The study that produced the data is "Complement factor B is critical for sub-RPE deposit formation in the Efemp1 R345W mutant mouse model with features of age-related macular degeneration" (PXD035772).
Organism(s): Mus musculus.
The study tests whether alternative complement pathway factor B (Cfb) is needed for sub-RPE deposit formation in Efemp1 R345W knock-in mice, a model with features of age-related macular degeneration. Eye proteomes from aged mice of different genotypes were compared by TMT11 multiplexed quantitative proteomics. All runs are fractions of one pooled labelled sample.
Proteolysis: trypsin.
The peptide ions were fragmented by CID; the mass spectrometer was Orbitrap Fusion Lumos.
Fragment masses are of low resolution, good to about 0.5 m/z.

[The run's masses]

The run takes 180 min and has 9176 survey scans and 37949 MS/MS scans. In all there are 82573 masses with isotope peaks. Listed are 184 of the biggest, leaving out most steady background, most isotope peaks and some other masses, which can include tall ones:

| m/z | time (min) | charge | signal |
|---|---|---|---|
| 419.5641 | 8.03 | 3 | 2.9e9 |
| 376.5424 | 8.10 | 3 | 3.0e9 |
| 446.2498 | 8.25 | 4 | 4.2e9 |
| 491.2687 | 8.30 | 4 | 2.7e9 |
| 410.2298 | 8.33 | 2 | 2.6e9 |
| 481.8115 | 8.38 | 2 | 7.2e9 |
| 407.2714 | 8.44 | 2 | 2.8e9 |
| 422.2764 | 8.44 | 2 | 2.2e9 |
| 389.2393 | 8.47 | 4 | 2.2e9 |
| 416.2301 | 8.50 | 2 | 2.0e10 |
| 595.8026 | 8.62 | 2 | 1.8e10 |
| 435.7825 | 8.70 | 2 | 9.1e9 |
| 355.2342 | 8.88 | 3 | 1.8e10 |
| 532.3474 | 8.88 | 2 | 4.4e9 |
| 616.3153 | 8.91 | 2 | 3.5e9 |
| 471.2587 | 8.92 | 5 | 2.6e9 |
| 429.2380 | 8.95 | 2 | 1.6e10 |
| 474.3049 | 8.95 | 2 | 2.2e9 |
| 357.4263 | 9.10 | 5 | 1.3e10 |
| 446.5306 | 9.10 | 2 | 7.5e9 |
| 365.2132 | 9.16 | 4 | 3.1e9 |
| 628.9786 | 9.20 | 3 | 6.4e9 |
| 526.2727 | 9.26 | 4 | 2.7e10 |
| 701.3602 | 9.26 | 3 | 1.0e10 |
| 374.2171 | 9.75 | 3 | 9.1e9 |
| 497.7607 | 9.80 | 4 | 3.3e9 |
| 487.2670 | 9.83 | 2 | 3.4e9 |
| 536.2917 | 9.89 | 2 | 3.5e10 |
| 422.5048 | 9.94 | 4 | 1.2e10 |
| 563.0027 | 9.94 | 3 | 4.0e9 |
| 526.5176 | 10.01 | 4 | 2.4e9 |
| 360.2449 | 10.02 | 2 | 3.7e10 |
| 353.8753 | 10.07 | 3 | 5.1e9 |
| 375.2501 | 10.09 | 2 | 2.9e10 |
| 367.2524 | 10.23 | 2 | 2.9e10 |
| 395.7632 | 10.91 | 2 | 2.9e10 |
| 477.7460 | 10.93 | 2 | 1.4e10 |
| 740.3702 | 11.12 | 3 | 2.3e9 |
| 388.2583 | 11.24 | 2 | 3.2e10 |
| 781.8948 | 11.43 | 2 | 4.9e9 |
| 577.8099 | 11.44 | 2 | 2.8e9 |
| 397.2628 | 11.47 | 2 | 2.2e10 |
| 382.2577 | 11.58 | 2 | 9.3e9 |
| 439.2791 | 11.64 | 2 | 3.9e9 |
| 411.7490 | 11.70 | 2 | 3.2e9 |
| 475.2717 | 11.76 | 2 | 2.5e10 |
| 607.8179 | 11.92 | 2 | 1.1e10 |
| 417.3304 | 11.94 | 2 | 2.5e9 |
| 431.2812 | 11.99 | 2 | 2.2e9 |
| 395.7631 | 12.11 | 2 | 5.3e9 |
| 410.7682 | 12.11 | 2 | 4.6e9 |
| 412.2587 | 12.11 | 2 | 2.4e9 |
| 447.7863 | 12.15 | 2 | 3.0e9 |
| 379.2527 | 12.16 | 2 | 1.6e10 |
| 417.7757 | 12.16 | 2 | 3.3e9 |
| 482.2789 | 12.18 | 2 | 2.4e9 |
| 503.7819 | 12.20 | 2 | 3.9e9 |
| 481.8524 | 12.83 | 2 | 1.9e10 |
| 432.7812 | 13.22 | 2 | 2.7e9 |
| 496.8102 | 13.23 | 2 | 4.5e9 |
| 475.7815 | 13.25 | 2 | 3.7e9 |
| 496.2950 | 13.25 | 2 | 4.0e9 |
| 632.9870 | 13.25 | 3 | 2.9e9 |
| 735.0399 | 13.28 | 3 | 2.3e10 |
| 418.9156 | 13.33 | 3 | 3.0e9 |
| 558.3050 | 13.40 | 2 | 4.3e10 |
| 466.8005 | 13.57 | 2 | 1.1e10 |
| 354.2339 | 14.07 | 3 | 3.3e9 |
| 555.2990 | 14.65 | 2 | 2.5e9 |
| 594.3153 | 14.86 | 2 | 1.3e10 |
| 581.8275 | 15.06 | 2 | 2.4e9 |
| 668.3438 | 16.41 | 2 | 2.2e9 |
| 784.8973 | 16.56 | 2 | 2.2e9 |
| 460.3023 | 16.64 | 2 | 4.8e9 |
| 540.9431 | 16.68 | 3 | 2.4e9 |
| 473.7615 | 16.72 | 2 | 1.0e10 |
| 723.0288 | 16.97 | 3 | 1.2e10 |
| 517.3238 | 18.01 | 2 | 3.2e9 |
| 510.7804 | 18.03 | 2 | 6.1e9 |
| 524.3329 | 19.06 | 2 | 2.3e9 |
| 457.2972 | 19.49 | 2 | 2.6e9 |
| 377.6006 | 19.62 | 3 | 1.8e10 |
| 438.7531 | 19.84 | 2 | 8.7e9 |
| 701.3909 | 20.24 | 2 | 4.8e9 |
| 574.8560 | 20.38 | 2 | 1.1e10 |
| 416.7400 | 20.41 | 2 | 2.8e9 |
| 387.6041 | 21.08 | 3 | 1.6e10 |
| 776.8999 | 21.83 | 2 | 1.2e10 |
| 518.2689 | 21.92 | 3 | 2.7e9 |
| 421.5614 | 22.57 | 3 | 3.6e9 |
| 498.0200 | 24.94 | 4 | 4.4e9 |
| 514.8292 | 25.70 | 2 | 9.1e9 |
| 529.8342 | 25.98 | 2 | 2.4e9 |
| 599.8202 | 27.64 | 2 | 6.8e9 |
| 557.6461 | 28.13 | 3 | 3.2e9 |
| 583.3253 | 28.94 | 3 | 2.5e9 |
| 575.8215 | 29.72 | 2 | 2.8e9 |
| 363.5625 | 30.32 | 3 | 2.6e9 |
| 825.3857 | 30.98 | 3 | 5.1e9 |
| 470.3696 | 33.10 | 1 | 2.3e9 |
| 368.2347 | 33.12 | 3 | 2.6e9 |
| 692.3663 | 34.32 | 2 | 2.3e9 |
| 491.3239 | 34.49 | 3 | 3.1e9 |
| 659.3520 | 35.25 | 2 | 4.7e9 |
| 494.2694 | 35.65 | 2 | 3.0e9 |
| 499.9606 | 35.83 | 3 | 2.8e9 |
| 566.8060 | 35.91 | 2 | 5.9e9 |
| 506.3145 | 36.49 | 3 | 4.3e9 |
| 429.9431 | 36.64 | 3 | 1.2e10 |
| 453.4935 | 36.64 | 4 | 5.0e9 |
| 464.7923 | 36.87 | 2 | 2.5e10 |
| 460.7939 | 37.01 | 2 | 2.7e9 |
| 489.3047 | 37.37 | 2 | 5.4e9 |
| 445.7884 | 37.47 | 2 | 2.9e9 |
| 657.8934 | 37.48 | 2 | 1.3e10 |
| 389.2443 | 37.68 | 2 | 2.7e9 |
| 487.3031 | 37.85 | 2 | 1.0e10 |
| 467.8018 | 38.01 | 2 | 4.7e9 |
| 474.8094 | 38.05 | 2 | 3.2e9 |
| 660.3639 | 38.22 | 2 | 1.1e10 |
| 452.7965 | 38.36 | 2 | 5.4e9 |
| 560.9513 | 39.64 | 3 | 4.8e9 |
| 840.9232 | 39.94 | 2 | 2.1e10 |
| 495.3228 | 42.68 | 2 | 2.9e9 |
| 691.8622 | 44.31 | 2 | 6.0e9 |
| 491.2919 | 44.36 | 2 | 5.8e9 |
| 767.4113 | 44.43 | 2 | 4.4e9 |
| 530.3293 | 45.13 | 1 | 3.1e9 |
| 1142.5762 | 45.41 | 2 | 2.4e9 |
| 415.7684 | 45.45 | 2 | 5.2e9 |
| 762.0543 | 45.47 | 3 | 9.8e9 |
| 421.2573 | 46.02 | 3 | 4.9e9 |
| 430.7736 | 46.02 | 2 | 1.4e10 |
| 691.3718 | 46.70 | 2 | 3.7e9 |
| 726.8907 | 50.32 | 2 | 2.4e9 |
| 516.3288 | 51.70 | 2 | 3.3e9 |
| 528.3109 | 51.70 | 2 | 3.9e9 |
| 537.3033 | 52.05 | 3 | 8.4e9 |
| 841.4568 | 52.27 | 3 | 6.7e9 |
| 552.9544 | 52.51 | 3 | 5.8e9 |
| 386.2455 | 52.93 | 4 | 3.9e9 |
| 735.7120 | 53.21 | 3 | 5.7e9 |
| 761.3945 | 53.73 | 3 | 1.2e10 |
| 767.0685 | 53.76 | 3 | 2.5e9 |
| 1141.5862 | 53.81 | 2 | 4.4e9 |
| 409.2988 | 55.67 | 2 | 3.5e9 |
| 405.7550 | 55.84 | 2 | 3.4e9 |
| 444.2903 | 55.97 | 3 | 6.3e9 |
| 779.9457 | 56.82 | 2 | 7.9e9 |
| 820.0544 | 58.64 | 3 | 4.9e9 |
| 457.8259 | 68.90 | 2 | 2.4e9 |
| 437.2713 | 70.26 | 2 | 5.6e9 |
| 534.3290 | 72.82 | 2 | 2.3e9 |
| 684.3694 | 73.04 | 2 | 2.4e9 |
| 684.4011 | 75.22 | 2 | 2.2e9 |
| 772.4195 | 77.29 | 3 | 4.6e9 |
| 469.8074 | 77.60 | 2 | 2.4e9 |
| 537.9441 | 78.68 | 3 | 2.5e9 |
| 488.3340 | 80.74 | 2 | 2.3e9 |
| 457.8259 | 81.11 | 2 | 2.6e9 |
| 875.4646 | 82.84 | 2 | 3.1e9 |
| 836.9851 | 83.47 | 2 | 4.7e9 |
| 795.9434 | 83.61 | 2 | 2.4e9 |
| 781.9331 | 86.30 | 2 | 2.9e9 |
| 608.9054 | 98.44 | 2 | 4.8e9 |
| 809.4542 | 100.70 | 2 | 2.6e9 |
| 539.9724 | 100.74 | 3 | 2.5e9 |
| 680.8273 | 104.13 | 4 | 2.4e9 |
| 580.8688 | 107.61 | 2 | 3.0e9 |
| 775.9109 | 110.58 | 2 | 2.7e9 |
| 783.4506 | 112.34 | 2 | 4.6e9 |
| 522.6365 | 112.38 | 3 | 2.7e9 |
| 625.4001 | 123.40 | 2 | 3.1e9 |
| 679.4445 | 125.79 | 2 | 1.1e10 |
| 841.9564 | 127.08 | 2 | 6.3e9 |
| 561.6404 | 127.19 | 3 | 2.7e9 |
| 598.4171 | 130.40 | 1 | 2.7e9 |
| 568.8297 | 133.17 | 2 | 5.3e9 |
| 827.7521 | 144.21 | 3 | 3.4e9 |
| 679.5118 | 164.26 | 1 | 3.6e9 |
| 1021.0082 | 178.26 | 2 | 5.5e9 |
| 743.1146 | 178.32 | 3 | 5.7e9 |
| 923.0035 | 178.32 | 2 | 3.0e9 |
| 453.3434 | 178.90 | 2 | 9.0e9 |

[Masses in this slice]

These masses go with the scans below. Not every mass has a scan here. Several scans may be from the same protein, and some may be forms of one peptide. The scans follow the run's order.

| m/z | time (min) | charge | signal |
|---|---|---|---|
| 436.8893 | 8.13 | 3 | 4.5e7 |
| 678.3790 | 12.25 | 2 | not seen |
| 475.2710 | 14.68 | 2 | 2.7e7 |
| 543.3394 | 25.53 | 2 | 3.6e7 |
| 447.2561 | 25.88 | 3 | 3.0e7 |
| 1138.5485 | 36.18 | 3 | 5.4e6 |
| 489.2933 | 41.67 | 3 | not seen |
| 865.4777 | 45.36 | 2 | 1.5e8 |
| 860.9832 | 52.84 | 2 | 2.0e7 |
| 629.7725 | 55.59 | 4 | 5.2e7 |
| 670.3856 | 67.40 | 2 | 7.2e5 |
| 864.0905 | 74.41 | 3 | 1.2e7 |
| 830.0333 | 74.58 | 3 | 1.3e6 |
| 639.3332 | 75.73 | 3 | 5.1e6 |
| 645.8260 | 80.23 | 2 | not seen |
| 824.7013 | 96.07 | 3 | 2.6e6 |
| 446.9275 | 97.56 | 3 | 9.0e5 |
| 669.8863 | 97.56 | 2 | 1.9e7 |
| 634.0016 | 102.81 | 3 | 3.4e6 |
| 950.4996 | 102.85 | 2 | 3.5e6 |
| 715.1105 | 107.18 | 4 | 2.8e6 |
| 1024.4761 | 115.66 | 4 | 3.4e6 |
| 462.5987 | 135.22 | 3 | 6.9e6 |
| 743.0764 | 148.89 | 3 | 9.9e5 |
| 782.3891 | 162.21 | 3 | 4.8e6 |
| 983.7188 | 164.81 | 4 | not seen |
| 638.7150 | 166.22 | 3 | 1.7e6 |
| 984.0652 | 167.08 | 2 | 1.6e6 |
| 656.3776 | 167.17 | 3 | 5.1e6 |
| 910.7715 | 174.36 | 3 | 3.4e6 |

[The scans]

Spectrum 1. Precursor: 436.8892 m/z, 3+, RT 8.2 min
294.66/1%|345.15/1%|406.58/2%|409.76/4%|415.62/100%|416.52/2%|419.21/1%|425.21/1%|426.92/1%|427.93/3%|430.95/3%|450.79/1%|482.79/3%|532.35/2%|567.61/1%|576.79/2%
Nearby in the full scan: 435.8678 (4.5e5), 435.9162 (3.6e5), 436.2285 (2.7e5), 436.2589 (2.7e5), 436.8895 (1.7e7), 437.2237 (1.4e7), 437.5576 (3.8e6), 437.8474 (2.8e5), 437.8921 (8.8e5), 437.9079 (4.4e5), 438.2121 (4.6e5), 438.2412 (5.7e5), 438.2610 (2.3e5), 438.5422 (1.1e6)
Proposed sequence: [+229.1629]-DSRSGSPM[+15.9949]AR - fairly confident, 90%
Peaks accounted for: y9++ (482.79)

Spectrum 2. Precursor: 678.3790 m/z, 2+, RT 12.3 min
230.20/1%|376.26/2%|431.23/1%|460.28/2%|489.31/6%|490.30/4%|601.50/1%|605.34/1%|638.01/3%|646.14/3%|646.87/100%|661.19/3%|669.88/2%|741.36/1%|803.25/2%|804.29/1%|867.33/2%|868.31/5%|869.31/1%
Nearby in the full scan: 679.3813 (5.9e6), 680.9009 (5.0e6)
Proposed sequence: [+229.1629]-THM[+15.9949]HDLK[+229.1629] - fairly confident, 90%
Peaks accounted for: y1 (376.26), y2 (489.31), b5 (867.33)

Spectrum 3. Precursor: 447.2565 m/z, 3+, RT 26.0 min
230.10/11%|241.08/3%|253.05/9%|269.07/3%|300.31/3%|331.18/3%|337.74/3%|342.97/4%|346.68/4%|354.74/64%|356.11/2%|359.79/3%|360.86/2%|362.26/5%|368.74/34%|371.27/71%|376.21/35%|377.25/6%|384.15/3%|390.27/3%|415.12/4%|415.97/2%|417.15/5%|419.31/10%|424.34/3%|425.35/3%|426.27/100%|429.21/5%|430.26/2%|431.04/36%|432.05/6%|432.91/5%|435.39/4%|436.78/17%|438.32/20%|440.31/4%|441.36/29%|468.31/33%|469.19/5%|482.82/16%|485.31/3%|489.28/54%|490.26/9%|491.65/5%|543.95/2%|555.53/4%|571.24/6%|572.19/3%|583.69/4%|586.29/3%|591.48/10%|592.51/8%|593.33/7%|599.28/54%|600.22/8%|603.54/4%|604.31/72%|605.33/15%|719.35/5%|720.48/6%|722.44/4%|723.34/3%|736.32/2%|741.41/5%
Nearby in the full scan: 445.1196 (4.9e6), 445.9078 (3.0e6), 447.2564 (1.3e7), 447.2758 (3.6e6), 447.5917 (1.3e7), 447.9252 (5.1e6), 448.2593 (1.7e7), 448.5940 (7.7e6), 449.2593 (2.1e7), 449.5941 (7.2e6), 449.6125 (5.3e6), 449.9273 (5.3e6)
Proposed sequence: [+229.1629]-THMHDLK[+229.1629] - confident, 99%
Peaks accounted for: b1 (331.18), b4++ (368.74), y4++ (371.27), y1 (376.21), y1 isotope (377.25), b5++ (426.27), y5++ (436.78), parent-H2O+++ (441.36), b2 (468.31), b2 isotope (469.19), b6++ (482.82), y2 (489.28), y2 isotope (490.26), a3 (571.24), y3-H2O (586.29), b3 (599.28), b3 isotope (600.22), y3 (604.31), y3 isotope (605.33), b4 (736.32), y4 (741.41)

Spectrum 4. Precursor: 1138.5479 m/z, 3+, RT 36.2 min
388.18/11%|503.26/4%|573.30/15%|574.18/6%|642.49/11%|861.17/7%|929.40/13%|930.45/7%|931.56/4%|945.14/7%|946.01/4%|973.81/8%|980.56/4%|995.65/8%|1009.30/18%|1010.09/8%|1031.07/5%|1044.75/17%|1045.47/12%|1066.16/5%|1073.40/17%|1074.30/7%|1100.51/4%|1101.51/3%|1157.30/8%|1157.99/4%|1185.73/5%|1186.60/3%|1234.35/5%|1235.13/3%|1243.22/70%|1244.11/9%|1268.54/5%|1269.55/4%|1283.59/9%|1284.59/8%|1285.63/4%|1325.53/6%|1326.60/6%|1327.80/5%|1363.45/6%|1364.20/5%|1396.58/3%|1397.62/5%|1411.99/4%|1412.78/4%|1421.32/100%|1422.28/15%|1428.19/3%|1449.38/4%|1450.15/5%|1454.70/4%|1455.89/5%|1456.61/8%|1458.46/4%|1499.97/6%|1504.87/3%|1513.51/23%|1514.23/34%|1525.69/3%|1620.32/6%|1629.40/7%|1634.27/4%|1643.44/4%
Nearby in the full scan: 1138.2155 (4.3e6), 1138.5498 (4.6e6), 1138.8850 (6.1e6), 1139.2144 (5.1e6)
Proposed sequence: [+229.1629]-AATAAEVAASGSGEAREEAEAPGPAWDESQLR - tentative, 50%
Peaks accounted for: y4 (503.26), b20++ (1044.75), b23++ (1157.30), y12 (1326.60), y12 isotope (1327.80), b28++ (1456.61), b29++ (1499.97), y30-NH3++ (1513.51), b31++ (1620.32)

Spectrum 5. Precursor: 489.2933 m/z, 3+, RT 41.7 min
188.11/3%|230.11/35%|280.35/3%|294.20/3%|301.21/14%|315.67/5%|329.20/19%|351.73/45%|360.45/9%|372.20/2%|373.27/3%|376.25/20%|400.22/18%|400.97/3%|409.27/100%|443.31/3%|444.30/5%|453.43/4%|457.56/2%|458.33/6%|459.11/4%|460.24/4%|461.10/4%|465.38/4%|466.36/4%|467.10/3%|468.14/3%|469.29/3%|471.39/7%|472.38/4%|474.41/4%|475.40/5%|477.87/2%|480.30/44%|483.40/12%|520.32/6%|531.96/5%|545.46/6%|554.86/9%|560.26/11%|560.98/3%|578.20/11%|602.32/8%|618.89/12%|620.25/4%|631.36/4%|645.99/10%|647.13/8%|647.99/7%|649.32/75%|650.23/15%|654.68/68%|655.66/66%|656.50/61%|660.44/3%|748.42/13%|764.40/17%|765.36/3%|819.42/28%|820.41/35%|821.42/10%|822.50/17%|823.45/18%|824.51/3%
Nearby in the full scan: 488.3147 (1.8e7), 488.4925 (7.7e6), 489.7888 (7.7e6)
Proposed sequence: unassigned

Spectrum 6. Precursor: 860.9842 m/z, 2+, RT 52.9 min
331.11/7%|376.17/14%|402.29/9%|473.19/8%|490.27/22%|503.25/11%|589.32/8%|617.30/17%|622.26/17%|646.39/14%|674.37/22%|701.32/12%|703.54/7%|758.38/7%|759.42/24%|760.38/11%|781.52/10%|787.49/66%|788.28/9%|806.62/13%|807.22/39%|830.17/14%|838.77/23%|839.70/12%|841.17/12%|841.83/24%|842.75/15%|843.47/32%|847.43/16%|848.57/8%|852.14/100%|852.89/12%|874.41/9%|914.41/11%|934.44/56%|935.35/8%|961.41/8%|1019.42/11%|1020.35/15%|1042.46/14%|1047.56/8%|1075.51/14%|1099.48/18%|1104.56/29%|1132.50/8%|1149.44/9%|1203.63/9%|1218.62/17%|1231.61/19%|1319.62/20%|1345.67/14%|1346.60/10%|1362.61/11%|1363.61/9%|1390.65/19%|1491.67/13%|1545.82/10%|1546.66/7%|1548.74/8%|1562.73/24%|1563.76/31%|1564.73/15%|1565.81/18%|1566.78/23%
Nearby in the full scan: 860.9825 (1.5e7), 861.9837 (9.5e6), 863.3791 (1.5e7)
Proposed sequence: [+229.1629]-TATNGISSNGVNK[+229.1629] - confident, 99%
Peaks accounted for: b1 (331.11), y1 (376.17), b2 (402.29), y2 (490.27), b3 (503.25), b4 (617.30), y4 (646.39), b5 (674.37), a6 (759.42), y5 (760.38), b6 (787.49), y6 (847.43), y6 isotope (848.57), parent-H2O++ (852.14), b7 (874.41), y7 (934.44), y7 isotope (935.35), b8 (961.41), y8 (1047.56), b9 (1075.51), y9 (1104.56), b10 (1132.50), a11 (1203.63), y10 (1218.62), b11 (1231.61), y11 (1319.62), b12 (1345.67), b12 isotope (1346.60), y12 (1390.65)

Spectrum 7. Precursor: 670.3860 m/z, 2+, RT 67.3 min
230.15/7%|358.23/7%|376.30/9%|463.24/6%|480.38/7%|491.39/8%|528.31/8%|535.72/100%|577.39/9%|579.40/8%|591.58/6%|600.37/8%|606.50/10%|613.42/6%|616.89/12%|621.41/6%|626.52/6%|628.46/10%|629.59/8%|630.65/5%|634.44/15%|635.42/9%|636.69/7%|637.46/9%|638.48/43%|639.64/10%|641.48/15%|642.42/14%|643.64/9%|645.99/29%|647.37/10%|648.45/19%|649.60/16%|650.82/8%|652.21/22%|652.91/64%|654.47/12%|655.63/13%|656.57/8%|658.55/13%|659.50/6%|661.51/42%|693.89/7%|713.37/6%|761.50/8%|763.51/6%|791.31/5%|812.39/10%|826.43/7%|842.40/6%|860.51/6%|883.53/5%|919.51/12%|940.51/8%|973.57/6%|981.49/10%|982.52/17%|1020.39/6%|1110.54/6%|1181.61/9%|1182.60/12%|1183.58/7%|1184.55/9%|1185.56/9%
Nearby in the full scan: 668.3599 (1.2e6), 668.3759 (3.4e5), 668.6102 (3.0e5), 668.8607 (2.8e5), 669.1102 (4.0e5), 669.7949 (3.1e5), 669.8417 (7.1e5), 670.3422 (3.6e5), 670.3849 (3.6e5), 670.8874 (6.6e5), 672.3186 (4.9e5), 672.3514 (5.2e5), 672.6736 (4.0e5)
Proposed sequence: [+229.1629]-QGLGAGLGGPGAR - confident, 99%
Peaks accounted for: b1 (358.23), y11++ (463.24), b3 (528.31), a5 (628.46), b5-H2O (638.48), b5-H2O isotope (639.64), parent-H2O++ (661.51), b6 (713.37), y10 (812.39), b7 (826.43), b8 (883.53), b9 (940.51), y12 (982.52)

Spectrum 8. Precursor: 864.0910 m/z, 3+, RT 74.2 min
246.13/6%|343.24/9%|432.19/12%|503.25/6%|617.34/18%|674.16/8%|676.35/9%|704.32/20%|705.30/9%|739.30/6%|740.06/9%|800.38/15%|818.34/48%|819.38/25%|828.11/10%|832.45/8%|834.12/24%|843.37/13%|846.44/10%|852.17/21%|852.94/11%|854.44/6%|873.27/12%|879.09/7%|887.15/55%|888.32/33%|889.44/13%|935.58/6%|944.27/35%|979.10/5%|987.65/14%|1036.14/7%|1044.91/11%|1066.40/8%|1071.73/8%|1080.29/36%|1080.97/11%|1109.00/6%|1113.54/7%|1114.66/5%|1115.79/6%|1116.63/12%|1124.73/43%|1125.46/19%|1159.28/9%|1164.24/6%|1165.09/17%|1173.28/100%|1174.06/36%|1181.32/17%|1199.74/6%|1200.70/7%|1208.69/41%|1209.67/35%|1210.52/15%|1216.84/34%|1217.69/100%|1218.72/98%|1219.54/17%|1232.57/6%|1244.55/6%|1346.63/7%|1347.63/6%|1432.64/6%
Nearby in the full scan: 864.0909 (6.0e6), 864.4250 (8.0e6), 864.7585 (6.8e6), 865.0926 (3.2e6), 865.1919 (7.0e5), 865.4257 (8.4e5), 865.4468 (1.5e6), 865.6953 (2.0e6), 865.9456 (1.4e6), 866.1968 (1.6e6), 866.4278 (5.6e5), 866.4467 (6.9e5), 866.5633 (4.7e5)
Proposed sequence: [+229.1629]-LC[+57.0215]NSPSPQMNGK[+229.1629]PC[+57.0215]EGEAR - confident, 99%
Peaks accounted for: y2 (246.13), b1 (343.24), y4 (432.19), b2 (503.25), b3 (617.34), y10++ (674.16), a4 (676.35), b4 (704.32), b4 isotope (705.30), y11++ (739.30), y7-H2O (800.38), y7 (818.34), y7 isotope (819.38), y13-NH3++ or y13-H2O++ (843.37), y13++ (852.17), b12++ (887.15), y15++ (944.27), y16++ (987.65), y17++ (1044.91), b15++ (1080.29), b16++ (1109.00), b8 (1113.54), b8 isotope (1114.66), y18++ (1124.73), b17-H2O++ (1164.24), b17++ (1173.28), b18-H2O++ (1199.74), b18++ (1208.69), y9 (1232.57), b9 (1244.55), y10 (1346.63), y10 isotope (1347.63)

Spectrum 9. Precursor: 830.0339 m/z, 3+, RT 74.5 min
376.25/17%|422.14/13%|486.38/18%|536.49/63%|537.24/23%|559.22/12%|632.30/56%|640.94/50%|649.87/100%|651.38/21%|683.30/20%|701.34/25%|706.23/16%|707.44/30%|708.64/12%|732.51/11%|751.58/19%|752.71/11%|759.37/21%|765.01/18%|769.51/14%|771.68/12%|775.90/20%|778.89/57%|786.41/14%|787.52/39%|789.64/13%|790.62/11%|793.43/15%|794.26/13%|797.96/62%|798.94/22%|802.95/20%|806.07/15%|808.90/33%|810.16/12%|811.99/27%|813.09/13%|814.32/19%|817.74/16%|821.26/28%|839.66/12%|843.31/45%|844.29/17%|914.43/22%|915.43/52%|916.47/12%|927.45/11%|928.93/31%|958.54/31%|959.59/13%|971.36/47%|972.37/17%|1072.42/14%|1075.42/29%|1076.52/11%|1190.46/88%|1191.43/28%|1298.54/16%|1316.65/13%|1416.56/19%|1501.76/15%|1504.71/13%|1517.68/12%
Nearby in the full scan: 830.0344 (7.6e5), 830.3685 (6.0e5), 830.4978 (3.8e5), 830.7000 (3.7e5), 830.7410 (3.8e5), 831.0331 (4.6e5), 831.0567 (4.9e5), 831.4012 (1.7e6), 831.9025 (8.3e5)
Proposed sequence: [+229.1629]-DGTEPSVC[+57.0215]DPETGAC[+57.0215]M[+15.9949]C[+57.0215]K[+229.1629] - confident, 99%
Peaks accounted for: y1 (376.25), y4++ (422.14), y6++ (486.38), b4 (632.30), y9-H2O++ (640.94), y9++ (649.87), y3 (683.30), a5 (701.34), y10++ (707.44), b12++ (759.37), y11++ (787.52), b14-H2O++ (814.32), y4 (843.31), y4 isotope (844.29), y5 (914.43), b7 (915.43), b7 isotope (916.47), y14++ (928.93), y6 (971.36), y6 isotope (972.37), y7 (1072.42), b8 (1075.42), b8 isotope (1076.52), b9 (1190.46), b9 isotope (1191.43), y9 (1298.54), b11 (1416.56), b12 (1517.68)

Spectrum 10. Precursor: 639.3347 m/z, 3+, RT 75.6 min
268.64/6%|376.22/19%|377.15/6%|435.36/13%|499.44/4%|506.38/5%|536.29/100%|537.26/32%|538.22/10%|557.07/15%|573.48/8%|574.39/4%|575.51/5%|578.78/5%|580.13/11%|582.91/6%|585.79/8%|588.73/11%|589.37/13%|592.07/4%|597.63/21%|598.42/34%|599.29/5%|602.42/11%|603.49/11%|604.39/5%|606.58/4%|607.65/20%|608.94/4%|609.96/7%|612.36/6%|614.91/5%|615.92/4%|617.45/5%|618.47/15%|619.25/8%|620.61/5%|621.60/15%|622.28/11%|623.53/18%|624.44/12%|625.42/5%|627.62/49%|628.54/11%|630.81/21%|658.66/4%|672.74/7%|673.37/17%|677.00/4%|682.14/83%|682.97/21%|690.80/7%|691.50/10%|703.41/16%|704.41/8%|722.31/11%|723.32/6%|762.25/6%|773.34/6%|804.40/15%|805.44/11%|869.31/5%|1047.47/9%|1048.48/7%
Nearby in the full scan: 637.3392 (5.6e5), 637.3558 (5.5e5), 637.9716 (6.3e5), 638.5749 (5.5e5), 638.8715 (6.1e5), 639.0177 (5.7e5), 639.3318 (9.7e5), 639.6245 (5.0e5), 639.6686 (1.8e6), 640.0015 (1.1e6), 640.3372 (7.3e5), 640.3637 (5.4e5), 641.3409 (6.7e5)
Proposed sequence: [+229.1629]-TGTLTTN[+0.9840]QM[+15.9949]SVC[+57.0215]K[+229.1629] - leaning, 75% / [+229.1629]-TGTLTTNQ[+0.9840]M[+15.9949]SVC[+57.0215]K[+229.1629] - doubtful, 20%
The site of the modification is ambiguous.
Peaks accounted for, taking the likeliest candidate: y2++ (268.64), y1 (376.22), y1 isotope (377.15), y5++ (435.36), y6++ (499.44), y2 (536.29), y2 isotope (537.26), y7++ (557.07), b9-H2O++ (588.73), b9++ (597.63), b4 (602.42), y8++ (607.65), b11-H2O++ (682.14), b11++ (690.80), b5 (703.41), b5 isotope (704.41), y4 (722.31), y4 isotope (723.32), b6 (804.40), y5 (869.31), b8 (1047.47), b8 isotope (1048.48)

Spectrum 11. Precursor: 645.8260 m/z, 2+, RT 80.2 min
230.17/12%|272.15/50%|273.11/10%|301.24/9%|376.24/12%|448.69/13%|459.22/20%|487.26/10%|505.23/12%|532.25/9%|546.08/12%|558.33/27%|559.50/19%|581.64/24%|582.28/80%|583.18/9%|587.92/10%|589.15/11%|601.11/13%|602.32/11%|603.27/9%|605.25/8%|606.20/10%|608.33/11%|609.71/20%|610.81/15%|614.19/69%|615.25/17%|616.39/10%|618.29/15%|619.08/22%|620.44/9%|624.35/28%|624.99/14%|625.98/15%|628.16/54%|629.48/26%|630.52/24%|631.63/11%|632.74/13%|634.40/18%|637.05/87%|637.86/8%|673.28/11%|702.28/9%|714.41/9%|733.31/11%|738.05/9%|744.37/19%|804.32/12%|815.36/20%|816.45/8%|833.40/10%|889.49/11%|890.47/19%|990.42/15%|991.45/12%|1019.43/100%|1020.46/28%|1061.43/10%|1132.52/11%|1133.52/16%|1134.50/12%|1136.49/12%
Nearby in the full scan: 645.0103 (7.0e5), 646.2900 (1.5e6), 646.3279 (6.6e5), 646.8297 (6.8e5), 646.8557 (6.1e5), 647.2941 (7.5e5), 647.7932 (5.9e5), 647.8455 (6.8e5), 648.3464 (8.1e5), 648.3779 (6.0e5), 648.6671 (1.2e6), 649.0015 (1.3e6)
Proposed sequence: [+229.1629]-AWAGSMGEPR - confident, 99%
Peaks accounted for: y2 (272.15), b1 (301.24), a2 (459.22), b2 (487.26), b3 (558.33), y5 (589.15), parent-H2O++ (637.05), b5 (702.28), y7 (733.31), y8 (804.32), b6-H2O (815.36), b6-H2O isotope (816.45), b6 (833.40), b7 (890.47), y9 (990.42), y9 isotope (991.45), b8 (1019.43), b8 isotope (1020.46)

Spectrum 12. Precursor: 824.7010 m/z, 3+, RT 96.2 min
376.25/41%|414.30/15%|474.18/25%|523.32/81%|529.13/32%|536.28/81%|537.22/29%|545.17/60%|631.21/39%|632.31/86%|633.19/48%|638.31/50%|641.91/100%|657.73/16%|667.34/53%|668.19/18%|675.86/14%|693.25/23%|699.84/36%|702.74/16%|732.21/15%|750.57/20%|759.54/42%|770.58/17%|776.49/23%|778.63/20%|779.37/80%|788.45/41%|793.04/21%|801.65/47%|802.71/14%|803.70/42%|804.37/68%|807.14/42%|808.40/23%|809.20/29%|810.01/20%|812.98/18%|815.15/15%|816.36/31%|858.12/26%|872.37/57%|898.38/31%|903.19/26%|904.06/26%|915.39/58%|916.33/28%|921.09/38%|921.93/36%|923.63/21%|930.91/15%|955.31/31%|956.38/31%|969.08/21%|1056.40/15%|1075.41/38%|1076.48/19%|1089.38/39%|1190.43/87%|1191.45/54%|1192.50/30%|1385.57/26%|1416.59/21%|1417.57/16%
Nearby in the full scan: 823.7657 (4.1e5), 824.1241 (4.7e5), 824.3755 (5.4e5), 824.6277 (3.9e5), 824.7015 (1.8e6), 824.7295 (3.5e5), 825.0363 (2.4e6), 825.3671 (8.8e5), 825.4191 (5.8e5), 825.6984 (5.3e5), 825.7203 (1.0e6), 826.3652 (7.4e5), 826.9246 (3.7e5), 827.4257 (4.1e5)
Relative to scan 9, the neutral mass is about 16.00 Da lighter. Shared peaks include that scan's b4, b7, b8, b9, b11, b12++ and y1. Shifted by that mass, divided by the ion's charge: scan 9's y3 to 667.34, y4++ to 414.30, y5 to 898.38, y6 to 955.31, y7 to 1056.40.
Proposed sequence: [+229.1629]-DGTEPSVC[+57.0215]DPETGAC[+57.0215]MC[+57.0215]K[+229.1629] - confident, 99%
Peaks accounted for: y1 (376.25), y4++ (414.30), y2 (536.28), y2 isotope (537.22), b4 (632.31), y9++ (641.91), y3 (667.34), y3 isotope (668.19), b12-H2O++ (750.57), b12++ (759.54), y11++ (779.37), b6 (816.36), y13++ (872.37), y5 (898.38), b7 (915.39), b7 isotope (916.33), y14++ (921.09), y6 (955.31), b16++ (969.08), y7 (1056.40), b8 (1075.41), b8 isotope (1076.48), b9 (1190.43), b9 isotope (1191.45), b11 (1416.59), b11 isotope (1417.57)

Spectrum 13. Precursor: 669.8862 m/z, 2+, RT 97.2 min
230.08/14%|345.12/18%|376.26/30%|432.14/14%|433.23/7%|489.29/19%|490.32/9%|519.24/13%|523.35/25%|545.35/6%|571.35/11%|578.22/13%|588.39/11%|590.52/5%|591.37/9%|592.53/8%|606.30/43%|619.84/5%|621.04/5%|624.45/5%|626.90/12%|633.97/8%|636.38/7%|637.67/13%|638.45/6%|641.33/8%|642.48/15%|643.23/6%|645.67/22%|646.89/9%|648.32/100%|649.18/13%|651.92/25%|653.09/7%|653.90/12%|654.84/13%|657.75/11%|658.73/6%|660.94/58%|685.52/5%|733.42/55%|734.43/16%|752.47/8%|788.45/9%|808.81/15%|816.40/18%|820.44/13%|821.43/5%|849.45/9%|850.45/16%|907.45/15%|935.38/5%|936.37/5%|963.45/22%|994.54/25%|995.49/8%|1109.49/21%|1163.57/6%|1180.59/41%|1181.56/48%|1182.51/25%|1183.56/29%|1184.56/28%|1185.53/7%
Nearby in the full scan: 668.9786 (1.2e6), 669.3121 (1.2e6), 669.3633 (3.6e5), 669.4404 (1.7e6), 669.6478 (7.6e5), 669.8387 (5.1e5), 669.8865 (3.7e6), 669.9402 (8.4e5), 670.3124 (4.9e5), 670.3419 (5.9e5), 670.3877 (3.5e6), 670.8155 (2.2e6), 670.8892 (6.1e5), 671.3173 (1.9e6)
Proposed sequence: [+229.1629]-DSSSPIFK[+229.1629] - confident, 99%
Peaks accounted for: b1 (345.12), y1 (376.26), b2 (432.14), b3 (519.24), y2 (523.35), a4 (578.22), b4 (606.30), y3 (636.38), parent-H2O++ (660.94), y4 (733.42), y4 isotope (734.43), b6 (816.40), y5 (820.44), y5 isotope (821.43), y6 (907.45), a7 (935.38), b7 (963.45), y7 (994.54), y7 isotope (995.49)

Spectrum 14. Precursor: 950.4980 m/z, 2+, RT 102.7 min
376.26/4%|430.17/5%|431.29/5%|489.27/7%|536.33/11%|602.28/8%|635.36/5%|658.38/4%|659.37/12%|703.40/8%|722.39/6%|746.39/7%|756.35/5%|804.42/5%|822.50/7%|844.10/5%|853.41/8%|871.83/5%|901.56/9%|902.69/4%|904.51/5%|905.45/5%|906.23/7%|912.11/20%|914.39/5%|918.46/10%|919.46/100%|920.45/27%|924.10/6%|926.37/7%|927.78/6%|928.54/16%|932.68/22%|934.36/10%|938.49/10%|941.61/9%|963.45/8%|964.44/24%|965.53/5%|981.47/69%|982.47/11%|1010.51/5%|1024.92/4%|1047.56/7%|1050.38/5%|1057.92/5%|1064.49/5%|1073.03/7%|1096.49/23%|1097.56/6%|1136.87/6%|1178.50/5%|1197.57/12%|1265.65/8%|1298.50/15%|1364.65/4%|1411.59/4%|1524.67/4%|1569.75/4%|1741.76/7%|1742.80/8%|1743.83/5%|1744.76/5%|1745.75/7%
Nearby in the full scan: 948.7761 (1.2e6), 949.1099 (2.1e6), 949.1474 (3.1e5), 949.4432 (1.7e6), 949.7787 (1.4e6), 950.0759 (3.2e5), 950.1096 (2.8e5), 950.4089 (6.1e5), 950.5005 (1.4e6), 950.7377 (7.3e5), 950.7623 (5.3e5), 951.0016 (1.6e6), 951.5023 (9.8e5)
Proposed sequence: [+229.1629]-TGTLTTN[+0.9840]QMSVC[+57.0215]K[+229.1629] - confident, 98%
Peaks accounted for: y1 (376.26), b3 (489.27), y2 (536.33), b4 (602.28), y3 (635.36), b5 (703.40), y4 (722.39), b6 (804.42), y5 (853.41), b7-H2O (901.56), b7-H2O isotope (902.69), b7 (919.46), b7 isotope (920.45), parent-H2O++ (941.61), y6-H2O (963.45), y6-NH3 (964.44), y6-NH3 isotope (965.53), y6 (981.47), y6 isotope (982.47), b8 (1047.56), y7 (1096.49), y7 isotope (1097.56), b9 (1178.50), y8 (1197.57), b10 (1265.65), y9 (1298.50), b11 (1364.65), y10 (1411.59), b12 (1524.67), y12 (1569.75)

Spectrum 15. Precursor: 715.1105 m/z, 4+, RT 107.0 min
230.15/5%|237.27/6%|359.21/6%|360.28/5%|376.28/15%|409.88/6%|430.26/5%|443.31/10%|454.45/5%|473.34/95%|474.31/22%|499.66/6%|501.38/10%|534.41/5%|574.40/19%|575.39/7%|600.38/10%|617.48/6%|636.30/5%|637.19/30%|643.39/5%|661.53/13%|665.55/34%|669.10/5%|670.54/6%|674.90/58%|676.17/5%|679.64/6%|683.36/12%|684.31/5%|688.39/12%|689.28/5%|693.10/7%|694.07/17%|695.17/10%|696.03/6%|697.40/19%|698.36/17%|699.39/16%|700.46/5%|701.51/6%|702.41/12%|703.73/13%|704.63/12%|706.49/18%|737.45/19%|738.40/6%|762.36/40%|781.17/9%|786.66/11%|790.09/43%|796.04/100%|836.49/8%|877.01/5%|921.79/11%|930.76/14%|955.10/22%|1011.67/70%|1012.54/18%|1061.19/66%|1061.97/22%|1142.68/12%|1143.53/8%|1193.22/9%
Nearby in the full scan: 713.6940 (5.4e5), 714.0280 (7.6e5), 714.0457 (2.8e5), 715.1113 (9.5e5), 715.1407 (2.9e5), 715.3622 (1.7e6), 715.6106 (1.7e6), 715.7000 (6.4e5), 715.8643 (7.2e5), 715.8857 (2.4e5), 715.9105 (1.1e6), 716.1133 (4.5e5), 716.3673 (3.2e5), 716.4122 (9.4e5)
Proposed sequence: [+229.1629]-DHENC[+57.0215]ISGEDITHNGIVYTPK[+229.1629] - confident, 99%
Peaks accounted for: y2++ (237.27), y1-NH3 (359.21), y1 (376.28), b5++ (443.31), y2 (473.34), y2 isotope (474.31), b6++ (499.66), y3 (574.40), y3 isotope (575.39), b9++ (636.30), b15+++ (637.19), b16+++ (674.90), b10++ (694.07), a4 (697.40), y4 (737.45), y4 isotope (738.40), b18+++ (762.36), b19+++ (796.04), y5 (836.49), y15++ (930.76), b15++ (955.10), b16++ (1011.67), b17++ (1061.19), b18++ or b8 (1142.68), b19++ (1193.22)

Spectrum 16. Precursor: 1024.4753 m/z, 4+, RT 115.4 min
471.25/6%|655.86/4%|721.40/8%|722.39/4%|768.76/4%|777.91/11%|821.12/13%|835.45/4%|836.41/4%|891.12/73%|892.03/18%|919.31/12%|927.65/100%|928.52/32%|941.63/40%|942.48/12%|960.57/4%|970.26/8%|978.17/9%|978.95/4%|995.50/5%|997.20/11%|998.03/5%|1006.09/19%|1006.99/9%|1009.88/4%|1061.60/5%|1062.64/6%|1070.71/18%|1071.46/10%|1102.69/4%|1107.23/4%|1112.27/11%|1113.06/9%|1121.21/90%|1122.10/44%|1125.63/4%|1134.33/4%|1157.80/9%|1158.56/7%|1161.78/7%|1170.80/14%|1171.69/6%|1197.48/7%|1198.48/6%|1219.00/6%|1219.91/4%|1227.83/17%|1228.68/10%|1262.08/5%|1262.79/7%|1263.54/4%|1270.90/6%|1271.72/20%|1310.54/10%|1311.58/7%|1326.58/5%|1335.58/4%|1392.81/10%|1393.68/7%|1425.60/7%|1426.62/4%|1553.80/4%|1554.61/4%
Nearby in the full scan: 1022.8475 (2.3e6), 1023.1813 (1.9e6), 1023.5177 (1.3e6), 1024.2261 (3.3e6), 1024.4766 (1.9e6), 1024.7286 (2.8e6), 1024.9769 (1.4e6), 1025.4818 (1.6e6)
Proposed sequence: [+229.1629]-QISYNC[+57.0215]SDLDQSNVTEETPEGEEHPVADTENK[+229.1629] picked at isotope +1 - leaning, 80% / [+229.1629]-QISYNC[+57.0215]SDLDQSN[+0.9840]VTEETPEGEEHPVADTENK[+229.1629] - doubtful, 5%
Peaks accounted for, taking the likeliest candidate: b2 (471.25), b4 (721.40), b4 isotope (722.39), b12++ (821.12), y14++ (891.12), b14++ (927.65), y15++ (941.63), b15++ (978.17), b6 (995.50), y16-H2O++ (997.20), y16++ (1006.09), y17++ (1070.71), y8 (1102.69), b17++ (1107.23), y18-H2O++ (1112.27), y18++ (1121.21), b18++ (1157.80), y19++ (1170.80), b8 (1197.48), b8 isotope (1198.48), y20++ (1227.83), b9 (1310.54), b9 isotope (1311.58), y23++ (1392.81), b10 (1425.60), b10 isotope (1426.62), b11 (1553.80), y12 (1554.61)

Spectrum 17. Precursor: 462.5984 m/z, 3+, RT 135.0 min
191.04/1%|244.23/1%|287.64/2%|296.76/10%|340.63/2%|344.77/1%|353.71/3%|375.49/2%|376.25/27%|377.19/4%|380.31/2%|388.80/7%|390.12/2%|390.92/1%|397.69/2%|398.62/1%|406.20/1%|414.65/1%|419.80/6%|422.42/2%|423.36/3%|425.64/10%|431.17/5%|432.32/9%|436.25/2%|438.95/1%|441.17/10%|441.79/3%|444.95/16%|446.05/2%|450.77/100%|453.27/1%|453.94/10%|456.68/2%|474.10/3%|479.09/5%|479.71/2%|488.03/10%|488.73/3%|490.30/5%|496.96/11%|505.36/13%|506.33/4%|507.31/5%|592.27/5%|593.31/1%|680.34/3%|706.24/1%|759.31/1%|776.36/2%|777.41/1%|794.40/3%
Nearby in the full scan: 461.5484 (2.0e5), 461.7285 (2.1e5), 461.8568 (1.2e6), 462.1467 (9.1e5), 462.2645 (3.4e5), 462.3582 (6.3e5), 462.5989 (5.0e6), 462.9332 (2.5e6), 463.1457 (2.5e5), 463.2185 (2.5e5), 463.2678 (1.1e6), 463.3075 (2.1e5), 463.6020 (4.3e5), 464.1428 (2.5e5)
Proposed sequence: [+229.1629]-IYSLSC[+57.0215]GK[+229.1629] - tentative, 60% / [+229.1629]-NTFAFAEK[+229.1629] - doubtful, 5%
The fragments do not clearly separate these candidates.
Peaks accounted for, taking the likeliest candidate: b4++ (353.71), y1 (376.25), y1 isotope (377.19), y6++ (441.17), parent-H2O+++ (456.68), b7-H2O++ (496.96), y4 (680.34)

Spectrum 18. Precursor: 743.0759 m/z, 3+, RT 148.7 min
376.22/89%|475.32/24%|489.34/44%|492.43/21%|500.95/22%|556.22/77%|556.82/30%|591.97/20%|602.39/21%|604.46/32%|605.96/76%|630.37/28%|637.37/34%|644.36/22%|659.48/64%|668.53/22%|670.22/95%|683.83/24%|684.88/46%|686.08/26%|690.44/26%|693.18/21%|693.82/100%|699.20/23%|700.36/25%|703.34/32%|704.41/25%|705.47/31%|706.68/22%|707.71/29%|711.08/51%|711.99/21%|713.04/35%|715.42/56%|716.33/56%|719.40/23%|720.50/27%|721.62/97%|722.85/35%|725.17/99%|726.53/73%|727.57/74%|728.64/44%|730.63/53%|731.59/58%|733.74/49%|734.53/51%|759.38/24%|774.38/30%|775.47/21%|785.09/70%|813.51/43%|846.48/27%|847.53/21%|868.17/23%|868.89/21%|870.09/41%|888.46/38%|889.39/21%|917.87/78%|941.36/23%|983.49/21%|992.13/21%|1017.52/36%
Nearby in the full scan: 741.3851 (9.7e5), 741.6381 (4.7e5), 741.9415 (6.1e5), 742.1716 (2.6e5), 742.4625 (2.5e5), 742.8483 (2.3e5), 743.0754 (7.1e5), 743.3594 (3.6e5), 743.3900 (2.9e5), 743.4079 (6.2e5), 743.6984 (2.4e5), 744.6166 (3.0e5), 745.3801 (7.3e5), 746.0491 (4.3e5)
Proposed sequence: [+229.1629]-TWLESHQVENN[+0.9840]GLLK[+229.1629] - fairly confident, 95%
Peaks accounted for: y1 (376.22), y2 (489.34), b6++ (492.43), b7++ (556.22), y3 (602.39), b8++ (605.96), b3 (630.37), y4 (659.48), b9++ (670.22), b10++ (727.57), b4 (759.38), y5 (774.38), b11++ (785.09), b12++ (813.51), b5 (846.48), b13++ (870.09), y6 (888.46), y6 isotope (889.39), b6 (983.49), y7 (1017.52)

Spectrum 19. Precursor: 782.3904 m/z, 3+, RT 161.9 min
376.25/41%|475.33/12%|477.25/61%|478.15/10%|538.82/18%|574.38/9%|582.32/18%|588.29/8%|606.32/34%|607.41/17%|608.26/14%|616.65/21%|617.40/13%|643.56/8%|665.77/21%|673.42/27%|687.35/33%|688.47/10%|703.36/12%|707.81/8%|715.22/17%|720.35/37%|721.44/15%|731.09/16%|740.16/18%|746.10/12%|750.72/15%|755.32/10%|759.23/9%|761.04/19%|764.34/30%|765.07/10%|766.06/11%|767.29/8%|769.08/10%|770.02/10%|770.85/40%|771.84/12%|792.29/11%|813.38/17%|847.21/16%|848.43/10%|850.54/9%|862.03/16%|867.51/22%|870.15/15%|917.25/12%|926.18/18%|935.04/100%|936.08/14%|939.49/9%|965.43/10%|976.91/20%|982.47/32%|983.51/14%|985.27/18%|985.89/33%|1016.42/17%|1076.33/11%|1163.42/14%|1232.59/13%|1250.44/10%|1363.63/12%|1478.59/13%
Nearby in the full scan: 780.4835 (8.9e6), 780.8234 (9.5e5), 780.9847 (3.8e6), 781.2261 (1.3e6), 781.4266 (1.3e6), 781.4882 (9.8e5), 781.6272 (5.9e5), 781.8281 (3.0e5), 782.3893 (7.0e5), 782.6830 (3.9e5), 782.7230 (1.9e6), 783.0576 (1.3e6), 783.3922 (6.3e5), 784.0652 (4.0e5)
Proposed sequence: [+229.1629]-IC[+57.0215]ALC[+57.0215]NDSSLDFNETK[+229.1629] - confident, 99%
Peaks accounted for: y1 (376.25), a2 (475.33), y2 (477.25), y2 isotope (478.15), b3 (574.38), b8++ (582.32), y3-H2O (588.29), y3 (606.32), y3 isotope (607.41), b10-H2O++ (673.42), b4 (687.35), b4 isotope (688.47), y4-NH3 (703.36), y4 (720.35), y4 isotope (721.44), b12++ (813.38), y5 (867.51), b14++ (935.04), y6-NH3 (965.43), y6 (982.47), y6 isotope (983.51), b15++ (985.89), b7 (1076.33), b8 (1163.42), b9 (1250.44), b10 (1363.63), b11 (1478.59)

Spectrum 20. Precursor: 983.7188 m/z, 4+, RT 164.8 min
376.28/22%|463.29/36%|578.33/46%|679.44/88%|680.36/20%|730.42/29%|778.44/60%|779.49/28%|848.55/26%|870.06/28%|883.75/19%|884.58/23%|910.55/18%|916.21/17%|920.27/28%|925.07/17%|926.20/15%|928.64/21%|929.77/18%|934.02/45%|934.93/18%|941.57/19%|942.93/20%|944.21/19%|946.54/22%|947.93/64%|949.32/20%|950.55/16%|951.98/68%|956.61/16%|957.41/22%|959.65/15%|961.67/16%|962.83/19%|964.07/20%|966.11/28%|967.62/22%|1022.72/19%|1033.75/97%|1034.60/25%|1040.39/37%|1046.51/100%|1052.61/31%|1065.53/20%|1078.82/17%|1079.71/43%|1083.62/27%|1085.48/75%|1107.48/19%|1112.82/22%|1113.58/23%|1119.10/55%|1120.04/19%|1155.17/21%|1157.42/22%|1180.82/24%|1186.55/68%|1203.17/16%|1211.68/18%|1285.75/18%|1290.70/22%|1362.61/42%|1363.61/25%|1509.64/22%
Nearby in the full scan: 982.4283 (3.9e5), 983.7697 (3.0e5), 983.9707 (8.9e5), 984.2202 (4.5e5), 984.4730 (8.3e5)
Proposed sequence: [+229.1629]-LSQTASEDSDVFGEADAIQNNGTSAEDTAVTDSK[+229.1629] - fairly confident, 90%
Peaks accounted for: y1 (376.28), y2 (463.29), y3 (578.33), y4 (679.44), y4 isotope (680.36), b5 (730.42), y5 (778.44), y5 isotope (779.49), b14++ (848.55), y15++ (870.06), y16++ (934.02), b7 (946.54), y7 (950.55), b18++ (1033.75), y8 (1065.53), y19++ (1083.62), y20++ (1119.10), b21++ (1211.68), y23++ (1285.75), b23++ (1290.70), b11 (1362.61), b11 isotope (1363.61), b12 (1509.64)

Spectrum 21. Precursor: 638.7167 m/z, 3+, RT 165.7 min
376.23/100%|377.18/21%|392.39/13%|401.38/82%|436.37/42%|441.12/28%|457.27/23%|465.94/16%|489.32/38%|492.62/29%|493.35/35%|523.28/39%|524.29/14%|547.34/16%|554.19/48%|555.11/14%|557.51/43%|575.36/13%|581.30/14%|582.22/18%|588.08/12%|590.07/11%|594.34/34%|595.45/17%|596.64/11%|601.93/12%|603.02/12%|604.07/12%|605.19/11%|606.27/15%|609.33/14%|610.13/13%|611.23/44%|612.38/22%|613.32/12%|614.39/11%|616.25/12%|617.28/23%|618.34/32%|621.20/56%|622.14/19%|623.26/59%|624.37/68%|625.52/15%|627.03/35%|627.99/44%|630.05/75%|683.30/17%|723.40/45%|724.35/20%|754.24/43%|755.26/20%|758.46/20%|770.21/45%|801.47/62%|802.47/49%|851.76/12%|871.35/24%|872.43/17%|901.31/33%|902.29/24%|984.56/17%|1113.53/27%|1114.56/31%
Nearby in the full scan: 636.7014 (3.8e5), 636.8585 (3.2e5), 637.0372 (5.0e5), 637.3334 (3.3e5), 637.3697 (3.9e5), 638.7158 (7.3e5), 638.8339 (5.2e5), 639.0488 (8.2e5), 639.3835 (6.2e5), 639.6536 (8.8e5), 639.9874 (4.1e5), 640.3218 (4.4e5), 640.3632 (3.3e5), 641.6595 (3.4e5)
Proposed sequence: [+229.1629]-EAQSILLEPSQLK[+229.1629] - confident, 99%
Peaks accounted for: y1 (376.23), y1 isotope (377.18), y5++ (401.38), b6++ (436.37), y6++ (465.94), y2 (489.32), b8++ (557.51), y3 or a4 (617.28), b5 (758.46), b12++ (770.21), y5 (801.47), b6 (871.35), b7 (984.56), b8 (1113.53)

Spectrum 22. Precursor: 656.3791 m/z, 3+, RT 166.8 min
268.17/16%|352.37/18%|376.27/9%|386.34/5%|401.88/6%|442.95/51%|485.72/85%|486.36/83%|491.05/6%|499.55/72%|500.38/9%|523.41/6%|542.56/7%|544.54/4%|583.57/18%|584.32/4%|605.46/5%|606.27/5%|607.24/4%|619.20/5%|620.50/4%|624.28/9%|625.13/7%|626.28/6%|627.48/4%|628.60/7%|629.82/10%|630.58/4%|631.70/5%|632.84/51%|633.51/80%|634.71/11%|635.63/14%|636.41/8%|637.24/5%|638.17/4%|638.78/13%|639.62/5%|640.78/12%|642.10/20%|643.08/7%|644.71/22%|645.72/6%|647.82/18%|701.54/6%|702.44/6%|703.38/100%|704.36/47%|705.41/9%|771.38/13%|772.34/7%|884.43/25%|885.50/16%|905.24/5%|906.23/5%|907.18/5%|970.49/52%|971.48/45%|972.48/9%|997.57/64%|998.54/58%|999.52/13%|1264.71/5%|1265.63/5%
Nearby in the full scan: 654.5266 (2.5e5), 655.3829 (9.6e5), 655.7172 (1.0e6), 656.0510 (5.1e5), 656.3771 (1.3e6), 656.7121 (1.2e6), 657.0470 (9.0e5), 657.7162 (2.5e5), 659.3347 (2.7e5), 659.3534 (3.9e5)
Proposed sequence: [+229.1629]-IENANLIPAVPDDK[+229.1629] - confident, 99%
Peaks accounted for: y4++ (352.37), y1 (376.27), y5++ (401.88), b6++ (442.95), y7++ (485.72), b7++ (499.55), y8++ (542.56), b9++ (583.57), y3 (606.27), b10++ (632.84), y4 (703.38), y4 isotope (704.36), b5 (771.38), b5 isotope (772.34), b6 (884.43), b6 isotope (885.50), y7 (970.49), b7 (997.57), b10 (1264.71)

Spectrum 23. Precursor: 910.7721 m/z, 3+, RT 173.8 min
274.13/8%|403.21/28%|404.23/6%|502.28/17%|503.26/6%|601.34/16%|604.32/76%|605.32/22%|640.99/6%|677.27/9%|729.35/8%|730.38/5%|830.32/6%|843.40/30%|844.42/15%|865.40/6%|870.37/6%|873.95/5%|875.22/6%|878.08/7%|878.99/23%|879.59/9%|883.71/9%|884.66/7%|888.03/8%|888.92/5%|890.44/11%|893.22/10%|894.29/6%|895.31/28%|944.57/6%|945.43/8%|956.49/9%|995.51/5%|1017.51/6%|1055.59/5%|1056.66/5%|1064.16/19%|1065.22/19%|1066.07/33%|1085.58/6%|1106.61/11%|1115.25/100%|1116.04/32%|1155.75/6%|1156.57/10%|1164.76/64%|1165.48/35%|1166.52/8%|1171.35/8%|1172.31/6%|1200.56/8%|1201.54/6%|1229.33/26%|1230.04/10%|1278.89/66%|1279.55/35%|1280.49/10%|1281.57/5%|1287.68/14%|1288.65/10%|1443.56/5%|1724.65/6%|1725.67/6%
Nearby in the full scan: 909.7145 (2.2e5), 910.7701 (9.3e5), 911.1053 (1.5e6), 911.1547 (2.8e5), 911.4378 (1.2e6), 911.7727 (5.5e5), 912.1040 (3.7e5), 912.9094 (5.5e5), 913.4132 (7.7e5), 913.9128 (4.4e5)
Proposed sequence: [+229.1629]-AM[+15.9949]GVPMM[+31.9898]GLDYSDEINQVVEVR - tentative, 45% / [+229.1629]-AM[+15.9949]GVPM[+31.9898]MGLDYSDEINQVVEVR - tentative, 40%
The site of the modification is ambiguous.
Peaks accounted for, taking the likeliest candidate: y2 (274.13), y3 (403.21), y3 isotope (404.23), y4 (502.28), y4 isotope (503.26), y5 (601.34), b4 (604.32), b4 isotope (605.32), y6 (729.35), y7 (843.40), y7 isotope (844.42), b14-H2O++ (878.99), b14++ (888.03), b15++ (944.57), y8 (956.49), b7 (995.51), y18++ (1064.16), y9 (1085.58), b18++ (1115.25), b19-H2O++ (1155.75), b19++ (1164.76), b9 (1165.48), b9 isotope (1166.52), y10 (1200.56), y10 isotope (1201.54), b20++ (1229.33), b21++ (1278.89), y11 (1287.68), y11 isotope (1288.65), b11 (1443.56)

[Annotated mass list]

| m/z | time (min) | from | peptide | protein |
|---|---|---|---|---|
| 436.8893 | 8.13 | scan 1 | [+229.1629]-DSRSGSPM[+15.9949]AR | Mbp |
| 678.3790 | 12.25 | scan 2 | [+229.1629]-THM[+15.9949]HDLK[+229.1629] | Septin5 |
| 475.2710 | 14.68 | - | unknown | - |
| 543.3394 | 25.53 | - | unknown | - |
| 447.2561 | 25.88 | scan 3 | [+229.1629]-THMHDLK[+229.1629] | Septin5 |
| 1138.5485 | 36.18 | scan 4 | [+229.1629]-AATAAEVAASGSGEAREEAEAPGPAWDESQLR (uncertain) | - |
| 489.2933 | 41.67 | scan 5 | unknown | - |
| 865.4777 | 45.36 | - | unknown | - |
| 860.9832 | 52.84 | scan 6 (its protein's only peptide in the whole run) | [+229.1629]-TATNGISSNGVNK[+229.1629] | Elovl4 (rests on one peptide) |
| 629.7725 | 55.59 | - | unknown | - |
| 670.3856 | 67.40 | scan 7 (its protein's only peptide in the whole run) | [+229.1629]-QGLGAGLGGPGAR | Dcaf10 (rests on one peptide) |
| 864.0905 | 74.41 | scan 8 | [+229.1629]-LC[+57.0215]NSPSPQMNGK[+229.1629]PC[+57.0215]EGEAR | Thbs1 |
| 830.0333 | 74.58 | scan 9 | [+229.1629]-DGTEPSVC[+57.0215]DPETGAC[+57.0215]M[+15.9949]C[+57.0215]K[+229.1629] | Lama3 |
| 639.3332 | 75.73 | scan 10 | [+229.1629]-TGTLTTN[+0.9840]QM[+15.9949]SVC[+57.0215]K[+229.1629] (site uncertain) | Atp2a1 |
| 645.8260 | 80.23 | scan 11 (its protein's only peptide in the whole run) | [+229.1629]-AWAGSMGEPR | Nat14 (rests on one peptide) |
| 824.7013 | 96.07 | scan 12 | [+229.1629]-DGTEPSVC[+57.0215]DPETGAC[+57.0215]MC[+57.0215]K[+229.1629] | Lama3 |
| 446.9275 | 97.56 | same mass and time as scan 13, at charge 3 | [+229.1629]-DSSSPIFK[+229.1629] | Lama3 |
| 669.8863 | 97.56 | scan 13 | [+229.1629]-DSSSPIFK[+229.1629] | Lama3 |
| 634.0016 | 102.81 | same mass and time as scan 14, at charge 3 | [+229.1629]-TGTLTTN[+0.9840]QMSVC[+57.0215]K[+229.1629] | Atp2a1 |
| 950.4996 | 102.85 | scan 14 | [+229.1629]-TGTLTTN[+0.9840]QMSVC[+57.0215]K[+229.1629] | Atp2a1 |
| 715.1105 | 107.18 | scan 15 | [+229.1629]-DHENC[+57.0215]ISGEDITHNGIVYTPK[+229.1629] | Pzp |
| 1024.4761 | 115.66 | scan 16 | [+229.1629]-QISYNC[+57.0215]SDLDQSNVTEETPEGEEHPVADTENK[+229.1629] picked at isotope +1 (modification uncertain) | Serbp1 |
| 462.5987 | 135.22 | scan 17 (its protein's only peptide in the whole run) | [+229.1629]-IYSLSC[+57.0215]GK[+229.1629] (uncertain) | Nol10, if the peptide is right (rests on one peptide) |
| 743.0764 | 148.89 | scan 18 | [+229.1629]-TWLESHQVENN[+0.9840]GLLK[+229.1629] | Lama3 |
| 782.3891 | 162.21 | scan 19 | [+229.1629]-IC[+57.0215]ALC[+57.0215]NDSSLDFNETK[+229.1629] | Atp2a1 |
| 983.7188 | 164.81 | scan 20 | [+229.1629]-LSQTASEDSDVFGEADAIQNNGTSAEDTAVTDSK[+229.1629] | Mbp |
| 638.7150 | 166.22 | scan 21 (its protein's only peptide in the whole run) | [+229.1629]-EAQSILLEPSQLK[+229.1629] | Lyst (rests on one peptide) |
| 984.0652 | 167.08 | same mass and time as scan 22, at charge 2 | [+229.1629]-IENANLIPAVPDDK[+229.1629] | Thbs1 |
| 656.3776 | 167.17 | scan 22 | [+229.1629]-IENANLIPAVPDDK[+229.1629] | Thbs1 |
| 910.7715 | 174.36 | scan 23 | [+229.1629]-AM[+15.9949]GVPMM[+31.9898]GLDYSDEINQVVEVR (site uncertain) | Pzp |

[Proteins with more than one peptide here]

- Scans 1 and 20: 2 peptides of Myelin basic protein (Mbp, P04370). These scans cover residues 35-68 and 240-249 of its 250 residues.
- Scans 8 and 22: 2 peptides of Thrombospondin-1 (Thbs1, P35441). These scans cover residues 61-74 and 461-479 of its 1170 residues.
- Scans 9, 12, 13 and 18: 3 peptides of Laminin subunit alpha-3 (Lama3, Q61789). These scans cover residues 1407-1424, 2005-2019 and 2827-2834 of its 3330 residues.
- Scans 10, 14 and 19: 2 peptides of Sarcoplasmic/endoplasmic reticulum calcium ATPase 1 (Atp2a1, Q8R429). These scans cover residues 353-365 and 416-431 of its 994 residues.
- Scans 15 and 23: 2 peptides of Pregnancy zone protein (Pzp, Q61838). These scans cover residues 638-658 and 719-740 of its 1495 residues.